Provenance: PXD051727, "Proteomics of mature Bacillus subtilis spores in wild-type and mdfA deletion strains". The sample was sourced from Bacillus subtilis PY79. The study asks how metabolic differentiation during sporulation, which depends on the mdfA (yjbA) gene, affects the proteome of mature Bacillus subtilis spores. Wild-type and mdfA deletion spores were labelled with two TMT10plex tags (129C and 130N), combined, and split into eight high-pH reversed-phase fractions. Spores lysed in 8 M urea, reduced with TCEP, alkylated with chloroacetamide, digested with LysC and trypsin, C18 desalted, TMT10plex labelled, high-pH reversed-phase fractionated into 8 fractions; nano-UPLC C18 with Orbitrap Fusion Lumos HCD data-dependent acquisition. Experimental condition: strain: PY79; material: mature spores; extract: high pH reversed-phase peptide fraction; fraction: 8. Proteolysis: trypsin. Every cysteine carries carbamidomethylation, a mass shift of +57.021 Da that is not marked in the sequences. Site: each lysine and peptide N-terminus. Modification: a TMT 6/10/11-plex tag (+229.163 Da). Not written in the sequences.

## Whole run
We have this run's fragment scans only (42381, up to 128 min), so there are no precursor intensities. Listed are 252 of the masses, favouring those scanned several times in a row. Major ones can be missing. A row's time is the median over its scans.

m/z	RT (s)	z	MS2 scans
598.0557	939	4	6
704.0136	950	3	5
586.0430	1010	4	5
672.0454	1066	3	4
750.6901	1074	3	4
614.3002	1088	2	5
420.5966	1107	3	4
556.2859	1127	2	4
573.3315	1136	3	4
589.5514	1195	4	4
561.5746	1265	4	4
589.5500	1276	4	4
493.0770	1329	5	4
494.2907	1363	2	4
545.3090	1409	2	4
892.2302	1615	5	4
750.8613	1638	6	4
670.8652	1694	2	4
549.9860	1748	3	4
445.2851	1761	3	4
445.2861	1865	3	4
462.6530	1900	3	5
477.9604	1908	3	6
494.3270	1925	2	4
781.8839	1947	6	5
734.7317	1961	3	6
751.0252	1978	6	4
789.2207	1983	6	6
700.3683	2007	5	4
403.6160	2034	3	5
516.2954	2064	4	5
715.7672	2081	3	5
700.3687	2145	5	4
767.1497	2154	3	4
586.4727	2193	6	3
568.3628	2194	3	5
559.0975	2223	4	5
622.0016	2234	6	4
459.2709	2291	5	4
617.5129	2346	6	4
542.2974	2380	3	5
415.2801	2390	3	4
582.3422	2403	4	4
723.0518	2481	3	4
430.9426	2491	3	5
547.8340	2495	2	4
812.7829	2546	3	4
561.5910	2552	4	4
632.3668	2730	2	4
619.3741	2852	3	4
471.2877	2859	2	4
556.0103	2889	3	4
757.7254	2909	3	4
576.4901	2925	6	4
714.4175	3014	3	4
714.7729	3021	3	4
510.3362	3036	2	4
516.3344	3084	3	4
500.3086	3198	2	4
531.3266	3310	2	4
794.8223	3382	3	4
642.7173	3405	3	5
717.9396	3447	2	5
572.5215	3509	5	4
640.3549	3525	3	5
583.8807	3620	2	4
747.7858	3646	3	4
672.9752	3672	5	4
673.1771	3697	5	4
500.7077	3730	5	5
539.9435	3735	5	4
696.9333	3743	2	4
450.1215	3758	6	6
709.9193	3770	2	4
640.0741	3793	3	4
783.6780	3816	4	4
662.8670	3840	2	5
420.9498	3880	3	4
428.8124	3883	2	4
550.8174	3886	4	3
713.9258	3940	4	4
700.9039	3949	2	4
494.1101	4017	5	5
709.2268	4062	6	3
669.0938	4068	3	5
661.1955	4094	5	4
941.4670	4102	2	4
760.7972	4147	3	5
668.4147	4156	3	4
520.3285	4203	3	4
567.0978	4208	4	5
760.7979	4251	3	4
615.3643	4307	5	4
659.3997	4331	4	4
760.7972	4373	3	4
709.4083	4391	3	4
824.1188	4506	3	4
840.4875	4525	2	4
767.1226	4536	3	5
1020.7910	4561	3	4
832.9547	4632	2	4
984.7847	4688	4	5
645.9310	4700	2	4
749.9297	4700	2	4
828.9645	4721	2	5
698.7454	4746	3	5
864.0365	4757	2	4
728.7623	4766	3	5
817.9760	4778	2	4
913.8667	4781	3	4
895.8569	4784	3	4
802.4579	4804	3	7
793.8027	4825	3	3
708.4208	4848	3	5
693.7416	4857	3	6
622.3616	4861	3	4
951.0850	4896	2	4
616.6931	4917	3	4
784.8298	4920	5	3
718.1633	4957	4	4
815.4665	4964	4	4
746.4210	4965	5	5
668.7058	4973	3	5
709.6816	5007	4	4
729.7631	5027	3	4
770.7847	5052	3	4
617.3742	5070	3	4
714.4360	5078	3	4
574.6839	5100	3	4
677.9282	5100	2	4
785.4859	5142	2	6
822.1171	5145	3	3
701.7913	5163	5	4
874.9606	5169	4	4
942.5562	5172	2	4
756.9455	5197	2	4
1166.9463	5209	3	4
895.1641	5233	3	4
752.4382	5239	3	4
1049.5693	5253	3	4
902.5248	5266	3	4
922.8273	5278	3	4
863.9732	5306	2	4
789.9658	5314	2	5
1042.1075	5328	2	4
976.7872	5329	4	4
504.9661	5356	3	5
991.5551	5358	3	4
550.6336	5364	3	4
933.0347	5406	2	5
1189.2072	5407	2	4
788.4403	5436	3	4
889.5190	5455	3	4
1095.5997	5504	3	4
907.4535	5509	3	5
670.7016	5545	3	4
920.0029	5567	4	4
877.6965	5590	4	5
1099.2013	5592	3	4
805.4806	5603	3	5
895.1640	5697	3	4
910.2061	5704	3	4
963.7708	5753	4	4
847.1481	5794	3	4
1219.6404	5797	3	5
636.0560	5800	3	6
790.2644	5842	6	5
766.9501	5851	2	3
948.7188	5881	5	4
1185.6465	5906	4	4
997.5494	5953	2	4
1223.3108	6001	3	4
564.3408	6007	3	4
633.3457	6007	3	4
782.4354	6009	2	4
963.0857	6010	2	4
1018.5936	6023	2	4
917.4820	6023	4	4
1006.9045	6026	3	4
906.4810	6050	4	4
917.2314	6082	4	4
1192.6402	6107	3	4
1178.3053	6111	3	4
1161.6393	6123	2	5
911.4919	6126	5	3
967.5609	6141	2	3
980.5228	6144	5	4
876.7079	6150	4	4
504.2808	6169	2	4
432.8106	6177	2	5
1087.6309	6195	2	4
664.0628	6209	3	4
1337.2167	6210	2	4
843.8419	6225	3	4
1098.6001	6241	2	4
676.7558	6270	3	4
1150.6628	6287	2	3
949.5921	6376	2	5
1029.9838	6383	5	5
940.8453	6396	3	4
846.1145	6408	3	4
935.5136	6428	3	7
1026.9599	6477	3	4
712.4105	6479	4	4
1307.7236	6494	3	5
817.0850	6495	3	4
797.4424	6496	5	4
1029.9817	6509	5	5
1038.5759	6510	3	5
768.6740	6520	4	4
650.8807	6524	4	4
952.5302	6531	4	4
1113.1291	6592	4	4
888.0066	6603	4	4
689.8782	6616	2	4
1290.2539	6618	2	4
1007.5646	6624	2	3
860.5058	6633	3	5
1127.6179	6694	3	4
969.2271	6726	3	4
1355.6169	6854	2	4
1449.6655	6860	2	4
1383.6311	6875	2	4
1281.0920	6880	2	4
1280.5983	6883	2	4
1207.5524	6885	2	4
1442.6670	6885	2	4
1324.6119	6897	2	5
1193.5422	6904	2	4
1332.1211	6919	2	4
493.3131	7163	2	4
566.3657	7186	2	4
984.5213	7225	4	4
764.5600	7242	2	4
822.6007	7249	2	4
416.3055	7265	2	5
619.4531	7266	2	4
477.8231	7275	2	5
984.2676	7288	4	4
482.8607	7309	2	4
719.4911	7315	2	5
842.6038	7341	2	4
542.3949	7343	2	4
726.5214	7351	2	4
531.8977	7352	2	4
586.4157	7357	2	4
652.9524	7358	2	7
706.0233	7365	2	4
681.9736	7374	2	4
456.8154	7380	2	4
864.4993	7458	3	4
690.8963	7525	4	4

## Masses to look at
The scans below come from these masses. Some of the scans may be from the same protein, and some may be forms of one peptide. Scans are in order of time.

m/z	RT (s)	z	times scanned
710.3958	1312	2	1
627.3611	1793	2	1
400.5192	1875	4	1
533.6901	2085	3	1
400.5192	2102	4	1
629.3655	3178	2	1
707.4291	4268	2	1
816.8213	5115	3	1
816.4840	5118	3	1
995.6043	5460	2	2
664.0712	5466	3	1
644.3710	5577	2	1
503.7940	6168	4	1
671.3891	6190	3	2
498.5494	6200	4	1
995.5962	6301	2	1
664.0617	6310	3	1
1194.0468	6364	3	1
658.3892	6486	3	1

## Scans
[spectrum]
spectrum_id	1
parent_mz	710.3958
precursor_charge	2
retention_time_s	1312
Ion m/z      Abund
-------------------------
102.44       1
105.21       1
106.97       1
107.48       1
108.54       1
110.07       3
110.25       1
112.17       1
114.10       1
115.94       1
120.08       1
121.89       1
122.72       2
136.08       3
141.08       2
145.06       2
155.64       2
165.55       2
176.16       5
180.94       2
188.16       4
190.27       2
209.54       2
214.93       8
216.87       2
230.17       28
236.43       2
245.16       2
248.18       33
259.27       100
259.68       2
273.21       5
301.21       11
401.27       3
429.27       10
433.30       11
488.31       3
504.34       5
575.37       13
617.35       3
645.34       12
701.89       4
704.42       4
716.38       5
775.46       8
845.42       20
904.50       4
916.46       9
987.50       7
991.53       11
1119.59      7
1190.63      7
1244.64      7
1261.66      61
Interpretation: AQSEAEAAGK, probability 0.99
Peaks accounted for:
230.17,tag ion
273.21,a1
301.21,b1
401.27,a2
429.27,b2
433.30,y2
488.31,a3
504.34,y3
575.37,y4
617.35,a4
645.34,b4
701.89,p-NH3++
704.42,y5
716.38,b5
775.46,y6
845.42,b6
904.50,y7
916.46,b7
987.50,b8
991.53,y8
1119.59,y9

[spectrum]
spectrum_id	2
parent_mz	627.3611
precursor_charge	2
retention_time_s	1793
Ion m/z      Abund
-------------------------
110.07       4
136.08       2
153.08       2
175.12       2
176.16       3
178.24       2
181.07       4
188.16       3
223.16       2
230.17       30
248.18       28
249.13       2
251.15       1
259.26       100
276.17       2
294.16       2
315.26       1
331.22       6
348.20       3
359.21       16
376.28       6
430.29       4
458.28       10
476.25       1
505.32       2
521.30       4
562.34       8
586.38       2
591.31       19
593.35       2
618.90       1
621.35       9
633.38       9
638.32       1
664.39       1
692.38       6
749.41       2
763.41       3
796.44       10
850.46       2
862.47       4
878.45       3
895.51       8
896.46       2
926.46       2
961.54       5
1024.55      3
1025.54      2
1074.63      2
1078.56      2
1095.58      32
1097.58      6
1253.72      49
Interpretation: EVYAGEK, probability 0.99
Peaks accounted for:
136.08,imm. Y
230.17,tag ion
331.22,a1
359.21,b1
376.28,y1
430.29,a2
458.28,b2
505.32,y2
562.34,y3
593.35,a3
621.35,b3
633.38,y4
664.39,a4
692.38,b4
749.41,b5
796.44,y5
850.46,a6
878.45,b6
895.51,y6
1253.72,p

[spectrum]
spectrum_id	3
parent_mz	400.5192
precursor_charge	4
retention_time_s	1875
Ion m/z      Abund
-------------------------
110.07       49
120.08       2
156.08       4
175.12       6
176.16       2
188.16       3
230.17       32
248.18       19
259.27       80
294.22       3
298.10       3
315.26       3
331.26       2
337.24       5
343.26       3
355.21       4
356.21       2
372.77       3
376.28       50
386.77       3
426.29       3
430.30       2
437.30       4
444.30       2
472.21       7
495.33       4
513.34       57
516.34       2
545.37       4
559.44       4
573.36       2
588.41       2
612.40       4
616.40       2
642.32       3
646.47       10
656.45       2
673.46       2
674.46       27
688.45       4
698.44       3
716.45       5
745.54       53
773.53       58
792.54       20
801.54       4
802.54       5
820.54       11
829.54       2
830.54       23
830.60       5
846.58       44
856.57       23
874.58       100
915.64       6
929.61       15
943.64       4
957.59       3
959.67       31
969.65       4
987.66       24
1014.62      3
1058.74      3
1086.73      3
Interpretation: KSVTLVHK, probability 0.99
Peaks accounted for:
110.07,imm. H
230.17,tag ion
294.22,b1++
376.28,y1
495.33,y2-H2O
513.34,y2
559.44,a1
612.40,y3
646.47,a2
656.45,b2-H2O
674.46,b2
745.54,a3
773.53,b3
846.58,a4
856.57,b4-H2O
874.58,b4
959.67,a5
969.65,b5-H2O
987.66,b5
1058.74,a6
1086.73,b6

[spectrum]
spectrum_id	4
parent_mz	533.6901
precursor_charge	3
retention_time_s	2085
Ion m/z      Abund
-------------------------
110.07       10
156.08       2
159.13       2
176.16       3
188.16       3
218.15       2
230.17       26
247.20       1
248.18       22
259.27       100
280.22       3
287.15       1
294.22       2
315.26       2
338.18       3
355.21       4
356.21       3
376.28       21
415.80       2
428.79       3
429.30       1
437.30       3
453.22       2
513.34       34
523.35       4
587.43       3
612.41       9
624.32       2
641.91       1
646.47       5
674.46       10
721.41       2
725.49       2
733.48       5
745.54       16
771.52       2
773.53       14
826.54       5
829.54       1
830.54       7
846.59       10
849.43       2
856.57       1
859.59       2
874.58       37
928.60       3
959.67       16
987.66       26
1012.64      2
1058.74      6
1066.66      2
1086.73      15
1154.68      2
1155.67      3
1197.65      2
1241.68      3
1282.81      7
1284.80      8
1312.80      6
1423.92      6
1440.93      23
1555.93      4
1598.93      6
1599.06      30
Same neutral mass as scan 3, in a different charge state, but 3 min later. Shared peaks include that scan's b2, b3, b4, b5, b6, y1, y2 and y3.
Interpretation: KSVTLVHK, probability 0.99
Peaks accounted for:
110.07,imm. H
230.17,tag ion
294.22,b1++
376.28,y1
428.79,b4-H2O++
513.34,y2
587.43,b1
612.41,y3
646.47,a2
674.46,b2
725.49,y4
745.54,a3
773.53,b3
826.54,y5
846.59,a4
856.57,b4-H2O
874.58,b4
959.67,a5
987.66,b5
1012.64,y7
1058.74,a6
1086.73,b6
1599.06,p

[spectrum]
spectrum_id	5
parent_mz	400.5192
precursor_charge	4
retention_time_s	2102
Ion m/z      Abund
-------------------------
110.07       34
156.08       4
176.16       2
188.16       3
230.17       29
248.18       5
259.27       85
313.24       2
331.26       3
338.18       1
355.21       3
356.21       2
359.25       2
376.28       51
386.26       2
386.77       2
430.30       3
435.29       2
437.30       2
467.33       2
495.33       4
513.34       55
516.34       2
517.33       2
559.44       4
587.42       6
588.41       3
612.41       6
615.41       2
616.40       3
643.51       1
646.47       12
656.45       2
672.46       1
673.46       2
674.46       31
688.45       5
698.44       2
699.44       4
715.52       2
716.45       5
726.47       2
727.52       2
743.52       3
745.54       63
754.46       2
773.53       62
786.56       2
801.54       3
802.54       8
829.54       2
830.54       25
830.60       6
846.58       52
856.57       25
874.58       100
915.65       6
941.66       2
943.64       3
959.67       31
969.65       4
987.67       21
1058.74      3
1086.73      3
The same precursor as scan 3, but 4 min later. Shared peaks include that scan's b2, b3, b4, b5, b6, y1, y2 and y3.
Interpretation: KSVTLVHK, probability 0.99
Peaks accounted for:
110.07,imm. H
230.17,tag ion
359.25,y1-NH3
376.28,y1
495.33,y2-H2O
513.34,y2
559.44,a1
612.41,y3
646.47,a2
656.45,b2-H2O
674.46,b2
745.54,a3
773.53,b3
846.58,a4
856.57,b4-H2O
874.58,b4
959.67,a5
969.65,b5-H2O
987.67,b5
1058.74,a6
1086.73,b6

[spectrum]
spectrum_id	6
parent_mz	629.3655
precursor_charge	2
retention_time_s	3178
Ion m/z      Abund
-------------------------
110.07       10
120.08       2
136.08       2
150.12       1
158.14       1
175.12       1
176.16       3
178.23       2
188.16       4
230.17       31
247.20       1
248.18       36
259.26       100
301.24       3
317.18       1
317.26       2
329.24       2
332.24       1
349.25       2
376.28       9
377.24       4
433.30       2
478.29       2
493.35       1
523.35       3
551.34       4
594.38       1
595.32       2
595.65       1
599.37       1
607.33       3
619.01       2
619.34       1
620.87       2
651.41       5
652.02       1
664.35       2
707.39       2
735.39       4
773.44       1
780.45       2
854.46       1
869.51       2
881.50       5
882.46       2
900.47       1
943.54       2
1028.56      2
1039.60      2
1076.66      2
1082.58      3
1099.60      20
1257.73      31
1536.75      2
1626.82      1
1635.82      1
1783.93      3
Interpretation: FTEGAFK, probability 0.90
Peaks accounted for:
120.08,imm. F
230.17,tag ion
349.25,a1
376.28,y1
377.24,b1
478.29,b2
523.35,y2
594.38,y3
607.33,b3
651.41,y4
664.35,b4
707.39,a5
735.39,b5
780.45,y5
854.46,a6
881.50,y6
882.46,b6
1257.73,p

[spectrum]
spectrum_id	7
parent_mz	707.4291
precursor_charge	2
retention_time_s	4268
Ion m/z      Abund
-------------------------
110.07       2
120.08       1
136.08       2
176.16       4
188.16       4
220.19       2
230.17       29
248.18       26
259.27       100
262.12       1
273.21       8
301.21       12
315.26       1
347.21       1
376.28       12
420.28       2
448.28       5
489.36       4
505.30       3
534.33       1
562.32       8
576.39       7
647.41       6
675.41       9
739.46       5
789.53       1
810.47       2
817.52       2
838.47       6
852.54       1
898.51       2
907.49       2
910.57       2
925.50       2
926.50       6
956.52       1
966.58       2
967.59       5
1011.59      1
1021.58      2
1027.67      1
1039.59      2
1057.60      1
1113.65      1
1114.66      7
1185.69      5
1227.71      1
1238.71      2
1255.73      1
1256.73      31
Interpretation: AFGGLYSLK, probability 0.99
Peaks accounted for:
120.08,imm. F
136.08,imm. Y
230.17,tag ion
262.12,internal FGG
273.21,a1
301.21,b1
376.28,y1
420.28,a2
448.28,b2
489.36,y2
505.30,b3
534.33,a4
562.32,b4
576.39,y3
647.41,a5
675.41,b5
739.46,y4
810.47,a6
838.47,b6
852.54,y5
907.49,b7-H2O
925.50,b7
966.58,y7
1113.65,y8

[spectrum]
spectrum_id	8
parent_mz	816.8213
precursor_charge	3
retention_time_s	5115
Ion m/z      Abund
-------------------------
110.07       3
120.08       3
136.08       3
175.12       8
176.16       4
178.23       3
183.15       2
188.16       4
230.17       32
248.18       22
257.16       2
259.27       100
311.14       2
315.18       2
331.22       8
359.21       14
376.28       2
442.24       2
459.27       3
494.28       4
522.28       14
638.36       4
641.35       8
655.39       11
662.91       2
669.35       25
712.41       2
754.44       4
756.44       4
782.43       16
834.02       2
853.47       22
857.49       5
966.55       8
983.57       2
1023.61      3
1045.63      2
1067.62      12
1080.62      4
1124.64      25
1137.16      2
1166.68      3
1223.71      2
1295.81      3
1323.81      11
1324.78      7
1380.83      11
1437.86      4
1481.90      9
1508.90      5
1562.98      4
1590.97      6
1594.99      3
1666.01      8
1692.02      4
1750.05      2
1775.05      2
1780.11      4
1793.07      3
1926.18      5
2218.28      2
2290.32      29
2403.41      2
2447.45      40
Interpretation: EYFIAIKGPLTTPVGGGIR selected as M+1, probability 0.99
Peaks accounted for:
120.08,imm. F
136.08,imm. Y
175.12,y1
230.17,tag ion
311.14,internal YF
331.22,a1
359.21,b1
442.24,y5-NH3
459.27,y5
494.28,a2
522.28,b2
638.36,y7-NH3
641.35,a3
655.39,y7
669.35,b3
754.44,a4
756.44,y8
782.43,b4
853.47,b5
857.49,y9
966.55,b6
1023.61,b15++
1067.62,y11
1124.64,y12
1295.81,a7
1323.81,b7
1380.83,b8
1481.90,y13
1562.98,a10
1590.97,b10
1594.99,y14
1692.02,b11
1775.05,b12-H2O
1793.07,b12
1926.18,y17
2447.45,p

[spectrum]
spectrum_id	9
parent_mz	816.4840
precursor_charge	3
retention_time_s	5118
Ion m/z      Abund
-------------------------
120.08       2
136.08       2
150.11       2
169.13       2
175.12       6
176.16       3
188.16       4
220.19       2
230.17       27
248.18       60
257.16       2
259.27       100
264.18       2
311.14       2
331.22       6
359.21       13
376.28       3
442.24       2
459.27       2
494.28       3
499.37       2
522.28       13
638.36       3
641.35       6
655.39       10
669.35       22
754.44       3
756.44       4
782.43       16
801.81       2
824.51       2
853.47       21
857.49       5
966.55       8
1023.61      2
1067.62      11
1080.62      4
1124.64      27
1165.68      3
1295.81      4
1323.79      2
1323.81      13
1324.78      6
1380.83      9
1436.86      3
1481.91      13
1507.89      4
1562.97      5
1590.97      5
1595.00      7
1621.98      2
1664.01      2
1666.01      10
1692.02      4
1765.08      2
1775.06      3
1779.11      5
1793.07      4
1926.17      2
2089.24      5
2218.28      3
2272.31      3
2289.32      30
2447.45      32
Interpretation: EYFIAIKGPLTTPVGGGIR, probability 0.99
Peaks accounted for:
120.08,imm. F
136.08,imm. Y
175.12,y1
230.17,tag ion
311.14,internal YF
331.22,a1
359.21,b1
442.24,y5-NH3
459.27,y5
494.28,a2
522.28,b2
638.36,y7-NH3
641.35,a3
655.39,y7
669.35,b3
754.44,a4
756.44,y8
782.43,b4
824.51,y15-H2O++
853.47,b5
857.49,y9
966.55,b6
1023.61,b15++
1067.62,y11
1080.62,b17++
1124.64,y12
1295.81,a7
1323.81,b7
1380.83,b8
1481.91,y13
1562.97,a10
1590.97,b10
1595.00,y14
1664.01,a11
1666.01,y15
1692.02,b11
1765.08,a12
1775.06,b12-H2O
1779.11,y16
1793.07,b12
1926.17,y17
2089.24,y18
2447.45,p

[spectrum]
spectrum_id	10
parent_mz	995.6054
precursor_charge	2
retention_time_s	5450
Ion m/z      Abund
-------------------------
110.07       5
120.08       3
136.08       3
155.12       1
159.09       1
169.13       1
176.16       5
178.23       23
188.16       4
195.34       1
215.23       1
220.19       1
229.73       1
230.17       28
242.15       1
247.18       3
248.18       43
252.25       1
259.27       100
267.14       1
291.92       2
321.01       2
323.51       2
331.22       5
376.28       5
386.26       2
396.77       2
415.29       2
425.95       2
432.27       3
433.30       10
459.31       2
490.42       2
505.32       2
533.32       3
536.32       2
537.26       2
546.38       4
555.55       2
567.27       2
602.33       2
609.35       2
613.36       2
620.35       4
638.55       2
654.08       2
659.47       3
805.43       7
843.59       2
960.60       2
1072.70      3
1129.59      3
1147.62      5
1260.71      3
Interpretation: TTTSANLGTALAILGK, probability 0.99
Peaks accounted for:
230.17,tag ion
331.22,b1
376.28,y1
415.29,y2-H2O
432.27,b2
433.30,y2
505.32,a3
533.32,b3
546.38,y3
602.33,b4-H2O
620.35,b4
659.47,y4
805.43,b6
843.59,y6
1072.70,y9
1147.62,b10
1260.71,b11

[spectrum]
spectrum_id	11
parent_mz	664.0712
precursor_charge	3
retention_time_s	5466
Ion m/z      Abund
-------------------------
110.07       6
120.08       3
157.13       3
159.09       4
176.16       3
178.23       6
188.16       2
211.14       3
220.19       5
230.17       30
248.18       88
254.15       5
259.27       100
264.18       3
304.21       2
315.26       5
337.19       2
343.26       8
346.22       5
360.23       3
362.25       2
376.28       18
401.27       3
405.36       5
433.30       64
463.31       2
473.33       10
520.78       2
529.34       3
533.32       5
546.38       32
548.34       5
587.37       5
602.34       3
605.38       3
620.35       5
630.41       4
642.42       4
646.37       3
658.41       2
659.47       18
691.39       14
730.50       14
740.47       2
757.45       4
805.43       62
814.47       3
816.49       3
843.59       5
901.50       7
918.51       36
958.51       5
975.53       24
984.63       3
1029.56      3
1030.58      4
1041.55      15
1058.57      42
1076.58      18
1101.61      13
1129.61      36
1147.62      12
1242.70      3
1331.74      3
The same neutral mass as scan 10, in a different charge state and at about the same time. The peaks in common include scan 10's b4, b6, b10, y1, y2, y3, y4 and y6.
Interpretation: TTTSANLGTALAILGK, probability 0.99
Peaks accounted for:
230.17,tag ion
376.28,y1
433.30,y2
533.32,b3
546.38,y3
602.34,b4-H2O
620.35,b4
659.47,y4
691.39,b5
730.50,y5
805.43,b6
843.59,y6
918.51,b7
958.51,b8-NH3
975.53,b8
1058.57,b9-H2O
1076.58,b9
1129.61,b10-H2O
1147.62,b10
1242.70,b11-H2O
1331.74,b12

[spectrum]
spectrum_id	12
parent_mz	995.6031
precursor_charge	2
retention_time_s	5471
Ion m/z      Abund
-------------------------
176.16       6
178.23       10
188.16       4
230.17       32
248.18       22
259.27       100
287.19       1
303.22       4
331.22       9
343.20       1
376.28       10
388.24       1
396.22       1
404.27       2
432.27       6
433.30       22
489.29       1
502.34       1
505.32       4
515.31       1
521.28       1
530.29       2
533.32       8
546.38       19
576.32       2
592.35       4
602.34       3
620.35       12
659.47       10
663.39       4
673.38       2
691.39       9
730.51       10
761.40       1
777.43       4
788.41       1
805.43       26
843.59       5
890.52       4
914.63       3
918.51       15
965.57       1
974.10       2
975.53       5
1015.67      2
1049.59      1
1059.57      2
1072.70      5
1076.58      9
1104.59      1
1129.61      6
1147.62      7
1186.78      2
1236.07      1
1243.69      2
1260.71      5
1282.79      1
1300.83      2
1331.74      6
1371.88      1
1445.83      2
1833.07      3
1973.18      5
The same neutral mass as scan 11, at another charge and at about the same time. Shared peaks include scan 11's b10, b12, y1, y2, y3, y4, y5 and y6.
Interpretation: TTTSANLGTALAILGK, probability 0.99
Peaks accounted for:
230.17,tag ion
303.22,a1
331.22,b1
343.20,internal LGTA
376.28,y1
404.27,a2
432.27,b2
433.30,y2
505.32,a3
515.31,b3-H2O
533.32,b3
546.38,y3
592.35,a4
602.34,b4-H2O
620.35,b4
659.47,y4
663.39,a5
673.38,b5-H2O
691.39,b5
730.51,y5
777.43,a6
805.43,b6
843.59,y6
890.52,a7
914.63,y7
918.51,b7
975.53,b8
1015.67,y8
1072.70,y9
1076.58,b9
1129.61,b10-H2O
1147.62,b10
1260.71,b11
1282.79,y11-NH3
1331.74,b12

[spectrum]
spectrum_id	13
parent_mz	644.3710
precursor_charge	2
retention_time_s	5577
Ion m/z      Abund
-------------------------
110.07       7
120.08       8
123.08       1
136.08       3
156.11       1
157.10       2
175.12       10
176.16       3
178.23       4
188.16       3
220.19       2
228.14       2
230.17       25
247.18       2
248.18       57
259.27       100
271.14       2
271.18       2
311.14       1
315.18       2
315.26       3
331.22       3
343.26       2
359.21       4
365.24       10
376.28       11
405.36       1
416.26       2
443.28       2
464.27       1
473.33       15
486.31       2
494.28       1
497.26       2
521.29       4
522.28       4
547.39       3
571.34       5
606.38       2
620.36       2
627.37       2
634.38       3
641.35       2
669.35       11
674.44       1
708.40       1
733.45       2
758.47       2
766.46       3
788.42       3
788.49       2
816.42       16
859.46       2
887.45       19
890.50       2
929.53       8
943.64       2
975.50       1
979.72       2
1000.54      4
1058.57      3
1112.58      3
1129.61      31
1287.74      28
Interpretation: EYFFALLR, probability 0.99
Peaks accounted for:
120.08,imm. F
136.08,imm. Y
175.12,y1
230.17,tag ion
271.18,y2-NH3
331.22,a1
359.21,b1
494.28,a2
522.28,b2
641.35,a3
669.35,b3
766.46,y6
788.42,a4
816.42,b4
859.46,a5
887.45,b5
929.53,y7
1000.54,b6
1287.74,p

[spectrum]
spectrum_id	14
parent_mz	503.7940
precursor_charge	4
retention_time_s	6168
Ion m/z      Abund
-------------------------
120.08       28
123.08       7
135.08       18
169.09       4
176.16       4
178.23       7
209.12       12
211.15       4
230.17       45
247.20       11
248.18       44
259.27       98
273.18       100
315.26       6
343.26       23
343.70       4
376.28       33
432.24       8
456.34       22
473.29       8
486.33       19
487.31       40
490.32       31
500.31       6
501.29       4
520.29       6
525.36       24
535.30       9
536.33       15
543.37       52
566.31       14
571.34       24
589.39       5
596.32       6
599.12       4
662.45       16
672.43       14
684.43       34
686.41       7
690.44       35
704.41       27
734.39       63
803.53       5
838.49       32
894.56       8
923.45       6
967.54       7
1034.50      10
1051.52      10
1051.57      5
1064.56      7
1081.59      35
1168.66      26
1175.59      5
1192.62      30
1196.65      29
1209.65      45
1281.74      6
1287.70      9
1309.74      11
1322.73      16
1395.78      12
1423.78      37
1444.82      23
Interpretation: LISFLQNELNVNK with a sodium ion in place of a proton (+21.982 Da) (unlocalised), probability 0.90
Peaks accounted for:
120.08,imm. F
230.17,tag ion
315.26,a1
343.26,b1
343.70,y4-NH3++
376.28,y1
456.34,b2
473.29,y2-NH3
490.32,y2
525.36,b3-H2O
543.37,b3
589.39,y3
596.32,y8-H2O++
662.45,a4
672.43,b4-H2O
686.41,y4-NH3
690.44,b4
803.53,b5
967.54,y6
1064.56,y7-NH3
1081.59,y7
1168.66,a8
1192.62,y8-NH3
1196.65,b8
1209.65,y8
1281.74,a9
1309.74,b9
1322.73,y9
1395.78,a10
1423.78,b10

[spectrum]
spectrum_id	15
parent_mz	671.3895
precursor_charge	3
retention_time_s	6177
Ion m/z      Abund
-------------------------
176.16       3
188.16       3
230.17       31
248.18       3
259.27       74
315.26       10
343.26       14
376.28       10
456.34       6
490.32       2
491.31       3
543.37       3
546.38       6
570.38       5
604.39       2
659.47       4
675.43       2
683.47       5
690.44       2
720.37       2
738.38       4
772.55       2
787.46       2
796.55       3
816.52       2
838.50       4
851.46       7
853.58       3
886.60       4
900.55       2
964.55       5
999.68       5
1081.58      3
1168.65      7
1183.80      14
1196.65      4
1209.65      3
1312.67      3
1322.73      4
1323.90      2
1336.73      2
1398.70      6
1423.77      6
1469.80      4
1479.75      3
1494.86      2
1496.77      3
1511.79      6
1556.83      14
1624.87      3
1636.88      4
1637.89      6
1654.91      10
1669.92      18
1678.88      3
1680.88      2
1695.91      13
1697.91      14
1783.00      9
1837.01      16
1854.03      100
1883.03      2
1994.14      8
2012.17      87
The same neutral mass as scan 14, in a different charge state and at about the same time. The peaks in common include scan 14's b4, b8, b10, y1, y2, y7, y8 and y9.
Interpretation: LISFLQNELNVNK with a sodium ion in place of a proton (+21.982 Da) (unlocalised), probability 0.90
Peaks accounted for:
230.17,tag ion
315.26,a1
343.26,b1
376.28,y1
456.34,b2
490.32,y2
543.37,b3
690.44,b4
816.52,y5
1081.58,y7
1196.65,b8
1209.65,y8
1322.73,y9
1423.77,b10
1469.80,y10
1556.83,y11
1636.88,b12
1637.89,b12 isotope
1669.92,y12
2012.17,p

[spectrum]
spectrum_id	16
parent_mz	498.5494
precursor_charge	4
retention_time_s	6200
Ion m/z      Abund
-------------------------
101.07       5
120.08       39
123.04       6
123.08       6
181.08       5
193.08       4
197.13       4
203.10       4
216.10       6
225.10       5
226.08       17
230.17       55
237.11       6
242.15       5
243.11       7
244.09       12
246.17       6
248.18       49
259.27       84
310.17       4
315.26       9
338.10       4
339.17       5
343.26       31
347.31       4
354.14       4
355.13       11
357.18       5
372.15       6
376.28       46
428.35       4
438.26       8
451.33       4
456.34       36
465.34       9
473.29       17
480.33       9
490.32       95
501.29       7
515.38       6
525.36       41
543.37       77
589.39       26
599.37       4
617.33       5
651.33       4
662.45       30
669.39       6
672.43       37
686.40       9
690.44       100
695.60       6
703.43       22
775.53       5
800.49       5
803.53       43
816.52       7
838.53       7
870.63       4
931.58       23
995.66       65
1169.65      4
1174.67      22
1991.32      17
Interpretation: LISFLQNELNVNK selected as M+1, probability 0.99
Peaks accounted for:
101.07,imm. Q
120.08,imm. F
216.10,internal NE-CO
226.08,internal NE-H2O
230.17,tag ion
242.15,internal LQ
243.11,internal QN
244.09,internal NE
315.26,a1
339.17,internal NEL-H2O
343.26,b1
354.14,internal QNE-H2O
357.18,internal NEL
372.15,internal QNE
376.28,y1
428.35,a2
456.34,b2
473.29,y2-NH3
490.32,y2
515.38,a3
525.36,b3-H2O
543.37,b3
589.39,y3
662.45,a4
672.43,b4-H2O
686.40,y4-NH3
690.44,b4
703.43,y4
775.53,a5
803.53,b5
816.52,y5
931.58,b6
1169.65,y8-H2O
1174.67,b8

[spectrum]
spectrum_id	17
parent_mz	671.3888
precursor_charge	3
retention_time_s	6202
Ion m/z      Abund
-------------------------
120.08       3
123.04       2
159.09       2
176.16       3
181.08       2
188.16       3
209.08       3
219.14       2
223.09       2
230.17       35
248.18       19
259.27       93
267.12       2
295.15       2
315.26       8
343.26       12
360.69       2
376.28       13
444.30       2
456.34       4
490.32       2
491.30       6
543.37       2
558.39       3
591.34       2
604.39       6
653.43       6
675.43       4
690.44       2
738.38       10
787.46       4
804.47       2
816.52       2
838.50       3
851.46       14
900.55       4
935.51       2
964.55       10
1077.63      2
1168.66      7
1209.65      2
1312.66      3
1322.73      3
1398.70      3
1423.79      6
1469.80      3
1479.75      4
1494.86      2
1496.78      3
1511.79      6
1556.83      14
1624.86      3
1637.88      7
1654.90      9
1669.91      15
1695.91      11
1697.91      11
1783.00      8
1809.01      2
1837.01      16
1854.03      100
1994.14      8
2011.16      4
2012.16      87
Interpretation: LISFLQNELNVNK, carrying a sodium ion in place of a proton (+21.982 Da) at an undetermined site, probability 0.40
Peaks accounted for:
120.08,imm. F
230.17,tag ion
315.26,a1
343.26,b1
376.28,y1
456.34,b2
490.32,y2
543.37,b3
690.44,b4
816.52,y5
1209.65,y8
1322.73,y9
1423.79,b10
1469.80,y10
1556.83,y11
1669.91,y12
2012.16,p

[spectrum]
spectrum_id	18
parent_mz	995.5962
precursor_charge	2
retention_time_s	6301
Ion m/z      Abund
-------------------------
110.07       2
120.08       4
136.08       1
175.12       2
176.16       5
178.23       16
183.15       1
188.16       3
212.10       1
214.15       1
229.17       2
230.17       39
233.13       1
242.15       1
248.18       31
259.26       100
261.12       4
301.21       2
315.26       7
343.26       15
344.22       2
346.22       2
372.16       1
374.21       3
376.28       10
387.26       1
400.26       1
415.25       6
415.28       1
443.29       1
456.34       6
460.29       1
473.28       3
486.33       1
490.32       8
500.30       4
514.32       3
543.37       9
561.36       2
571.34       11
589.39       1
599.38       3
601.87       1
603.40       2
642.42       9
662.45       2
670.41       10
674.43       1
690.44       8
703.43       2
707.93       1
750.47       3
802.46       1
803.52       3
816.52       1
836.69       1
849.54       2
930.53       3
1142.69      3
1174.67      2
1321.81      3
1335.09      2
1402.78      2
Relative to scan 15, this peptide measures about 21.97 Da lighter. The peaks in common include that scan's b1, b2, b3, b4, y1, y2 and y5. Shifted by that mass: that scan's b8 to 1174.67.
Interpretation: LISFLQNELNVNK, probability 0.90
Peaks accounted for:
120.08,imm. F
230.17,tag ion
315.26,a1
343.26,b1
372.16,internal QNE
376.28,y1
456.34,b2
473.28,y6++
490.32,y2
543.37,b3
589.39,y3
662.45,a4
690.44,b4
703.43,y4
803.52,b5
816.52,y5
1174.67,b8

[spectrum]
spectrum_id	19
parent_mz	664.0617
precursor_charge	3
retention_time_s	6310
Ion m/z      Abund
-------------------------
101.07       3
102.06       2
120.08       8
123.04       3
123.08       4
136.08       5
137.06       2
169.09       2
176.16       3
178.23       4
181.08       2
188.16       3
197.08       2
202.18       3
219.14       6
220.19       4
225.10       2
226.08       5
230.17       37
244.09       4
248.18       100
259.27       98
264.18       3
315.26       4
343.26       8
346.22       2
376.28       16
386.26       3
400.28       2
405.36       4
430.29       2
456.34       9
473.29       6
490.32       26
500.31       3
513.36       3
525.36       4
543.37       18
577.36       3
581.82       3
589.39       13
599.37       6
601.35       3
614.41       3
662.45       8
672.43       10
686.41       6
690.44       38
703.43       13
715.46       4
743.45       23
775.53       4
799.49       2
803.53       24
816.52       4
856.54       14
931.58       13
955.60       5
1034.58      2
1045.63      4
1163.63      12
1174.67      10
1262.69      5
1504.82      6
Same neutral mass as scan 18, at another charge and at about the same time. Recurring here: scan 18's b4, b5, b8, y1, y2, y3, y4 and y5.
Interpretation: LISFLQNELNVNK, probability 0.99
Peaks accounted for:
102.06,imm. E
120.08,imm. F
230.17,tag ion
315.26,a1
343.26,b1
376.28,y1
456.34,b2
473.29,y2-NH3
490.32,y2
525.36,b3-H2O
543.37,b3
589.39,y3
662.45,a4
672.43,b4-H2O
686.41,y4-NH3
690.44,b4
703.43,y4
775.53,a5
799.49,y5-NH3
803.53,b5
816.52,y5
931.58,b6
1045.63,b7
1174.67,b8

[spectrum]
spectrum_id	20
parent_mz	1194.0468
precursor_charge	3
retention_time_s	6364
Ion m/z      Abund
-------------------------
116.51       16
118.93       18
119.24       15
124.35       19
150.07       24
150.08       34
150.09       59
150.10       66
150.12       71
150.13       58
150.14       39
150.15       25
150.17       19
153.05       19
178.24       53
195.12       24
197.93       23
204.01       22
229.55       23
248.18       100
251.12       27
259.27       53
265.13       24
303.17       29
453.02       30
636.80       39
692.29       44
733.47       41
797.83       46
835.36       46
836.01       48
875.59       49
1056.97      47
Interpretation: no peptide assigned

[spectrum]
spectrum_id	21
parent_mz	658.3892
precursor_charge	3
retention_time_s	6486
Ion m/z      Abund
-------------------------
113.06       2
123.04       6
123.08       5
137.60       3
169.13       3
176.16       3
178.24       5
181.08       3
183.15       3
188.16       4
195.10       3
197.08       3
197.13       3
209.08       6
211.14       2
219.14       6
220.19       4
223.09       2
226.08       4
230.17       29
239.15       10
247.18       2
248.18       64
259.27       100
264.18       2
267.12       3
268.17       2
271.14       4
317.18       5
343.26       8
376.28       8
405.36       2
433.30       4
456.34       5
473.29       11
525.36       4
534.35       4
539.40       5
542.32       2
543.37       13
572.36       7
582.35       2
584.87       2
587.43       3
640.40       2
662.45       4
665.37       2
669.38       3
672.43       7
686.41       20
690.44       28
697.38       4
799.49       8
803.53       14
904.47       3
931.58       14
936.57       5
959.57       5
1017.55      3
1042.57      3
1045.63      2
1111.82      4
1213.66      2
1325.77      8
Against scan 19, this peptide measures about 17.02 Da lighter. The peaks in common include that scan's b1, b2, b3, b4, b5, b6, b7 and y1. Moved by the same mass: that scan's y2 to 473.29, y3 to 572.36, y4 to 686.41, y5 to 799.49.
Interpretation: LISFLQNELNVN(-17.03)K, probability 0.75
Peaks accounted for:
230.17,tag ion
343.26,b1
376.28,y1
456.34,b2
473.29,y2
525.36,b3-H2O
543.37,b3
572.36,y3
662.45,a4
669.38,y4-NH3
672.43,b4-H2O
686.41,y4
690.44,b4
799.49,y5
803.53,b5
931.58,b6
1042.57,y7
1045.63,b7

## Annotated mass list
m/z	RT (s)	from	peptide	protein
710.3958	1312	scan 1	AQSEAEAAGK	icd
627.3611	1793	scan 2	EVYAGEK	icd
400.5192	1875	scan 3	KSVTLVHK	icd
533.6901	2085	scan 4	KSVTLVHK	icd
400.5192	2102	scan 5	KSVTLVHK	icd
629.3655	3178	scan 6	FTEGAFK	icd
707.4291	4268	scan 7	AFGGLYSLK	trpA
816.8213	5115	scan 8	EYFIAIKGPLTTPVGGGIR selected as M+1	icd
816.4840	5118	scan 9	EYFIAIKGPLTTPVGGGIR	icd
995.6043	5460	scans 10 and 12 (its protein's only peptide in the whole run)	TTTSANLGTALAILGK	minD (rests on one peptide)
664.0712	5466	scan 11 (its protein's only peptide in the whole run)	TTTSANLGTALAILGK	minD (rests on one peptide)
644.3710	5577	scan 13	EYFFALLR	trpA
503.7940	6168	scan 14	LISFLQNELNVNK + a sodium ion in place of a proton (+21.982 Da) (site open)	icd
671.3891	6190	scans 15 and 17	LISFLQNELNVNK + a sodium ion in place of a proton (+21.982 Da) (site open)	icd
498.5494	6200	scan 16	LISFLQNELNVNK selected as M+1	icd
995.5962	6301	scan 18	LISFLQNELNVNK	icd
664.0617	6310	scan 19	LISFLQNELNVNK	icd
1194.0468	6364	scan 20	unlabelled	-
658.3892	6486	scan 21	LISFLQNELNVN(-17.03)K (uncertain)	icd, if the peptide is right

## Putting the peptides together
- Scans 1, 2, 3, 4, 5, 6, 8, 9, 14, 15, 16, 18 and 19: 6 peptides of Isocitrate dehydrogenase [NADP] (icd, P39126). These scans cover residues 60-66, 85-103, 166-178, 214-221, 227-233 and 269-278 of its 423 residues. Scans 17 and 21 may belong here too.
- Scans 7 and 13: 2 peptides of Tryptophan synthase alpha chain (trpA, A3F3G4). These scans cover residues 106-113 and 259-267 of its 267 residues.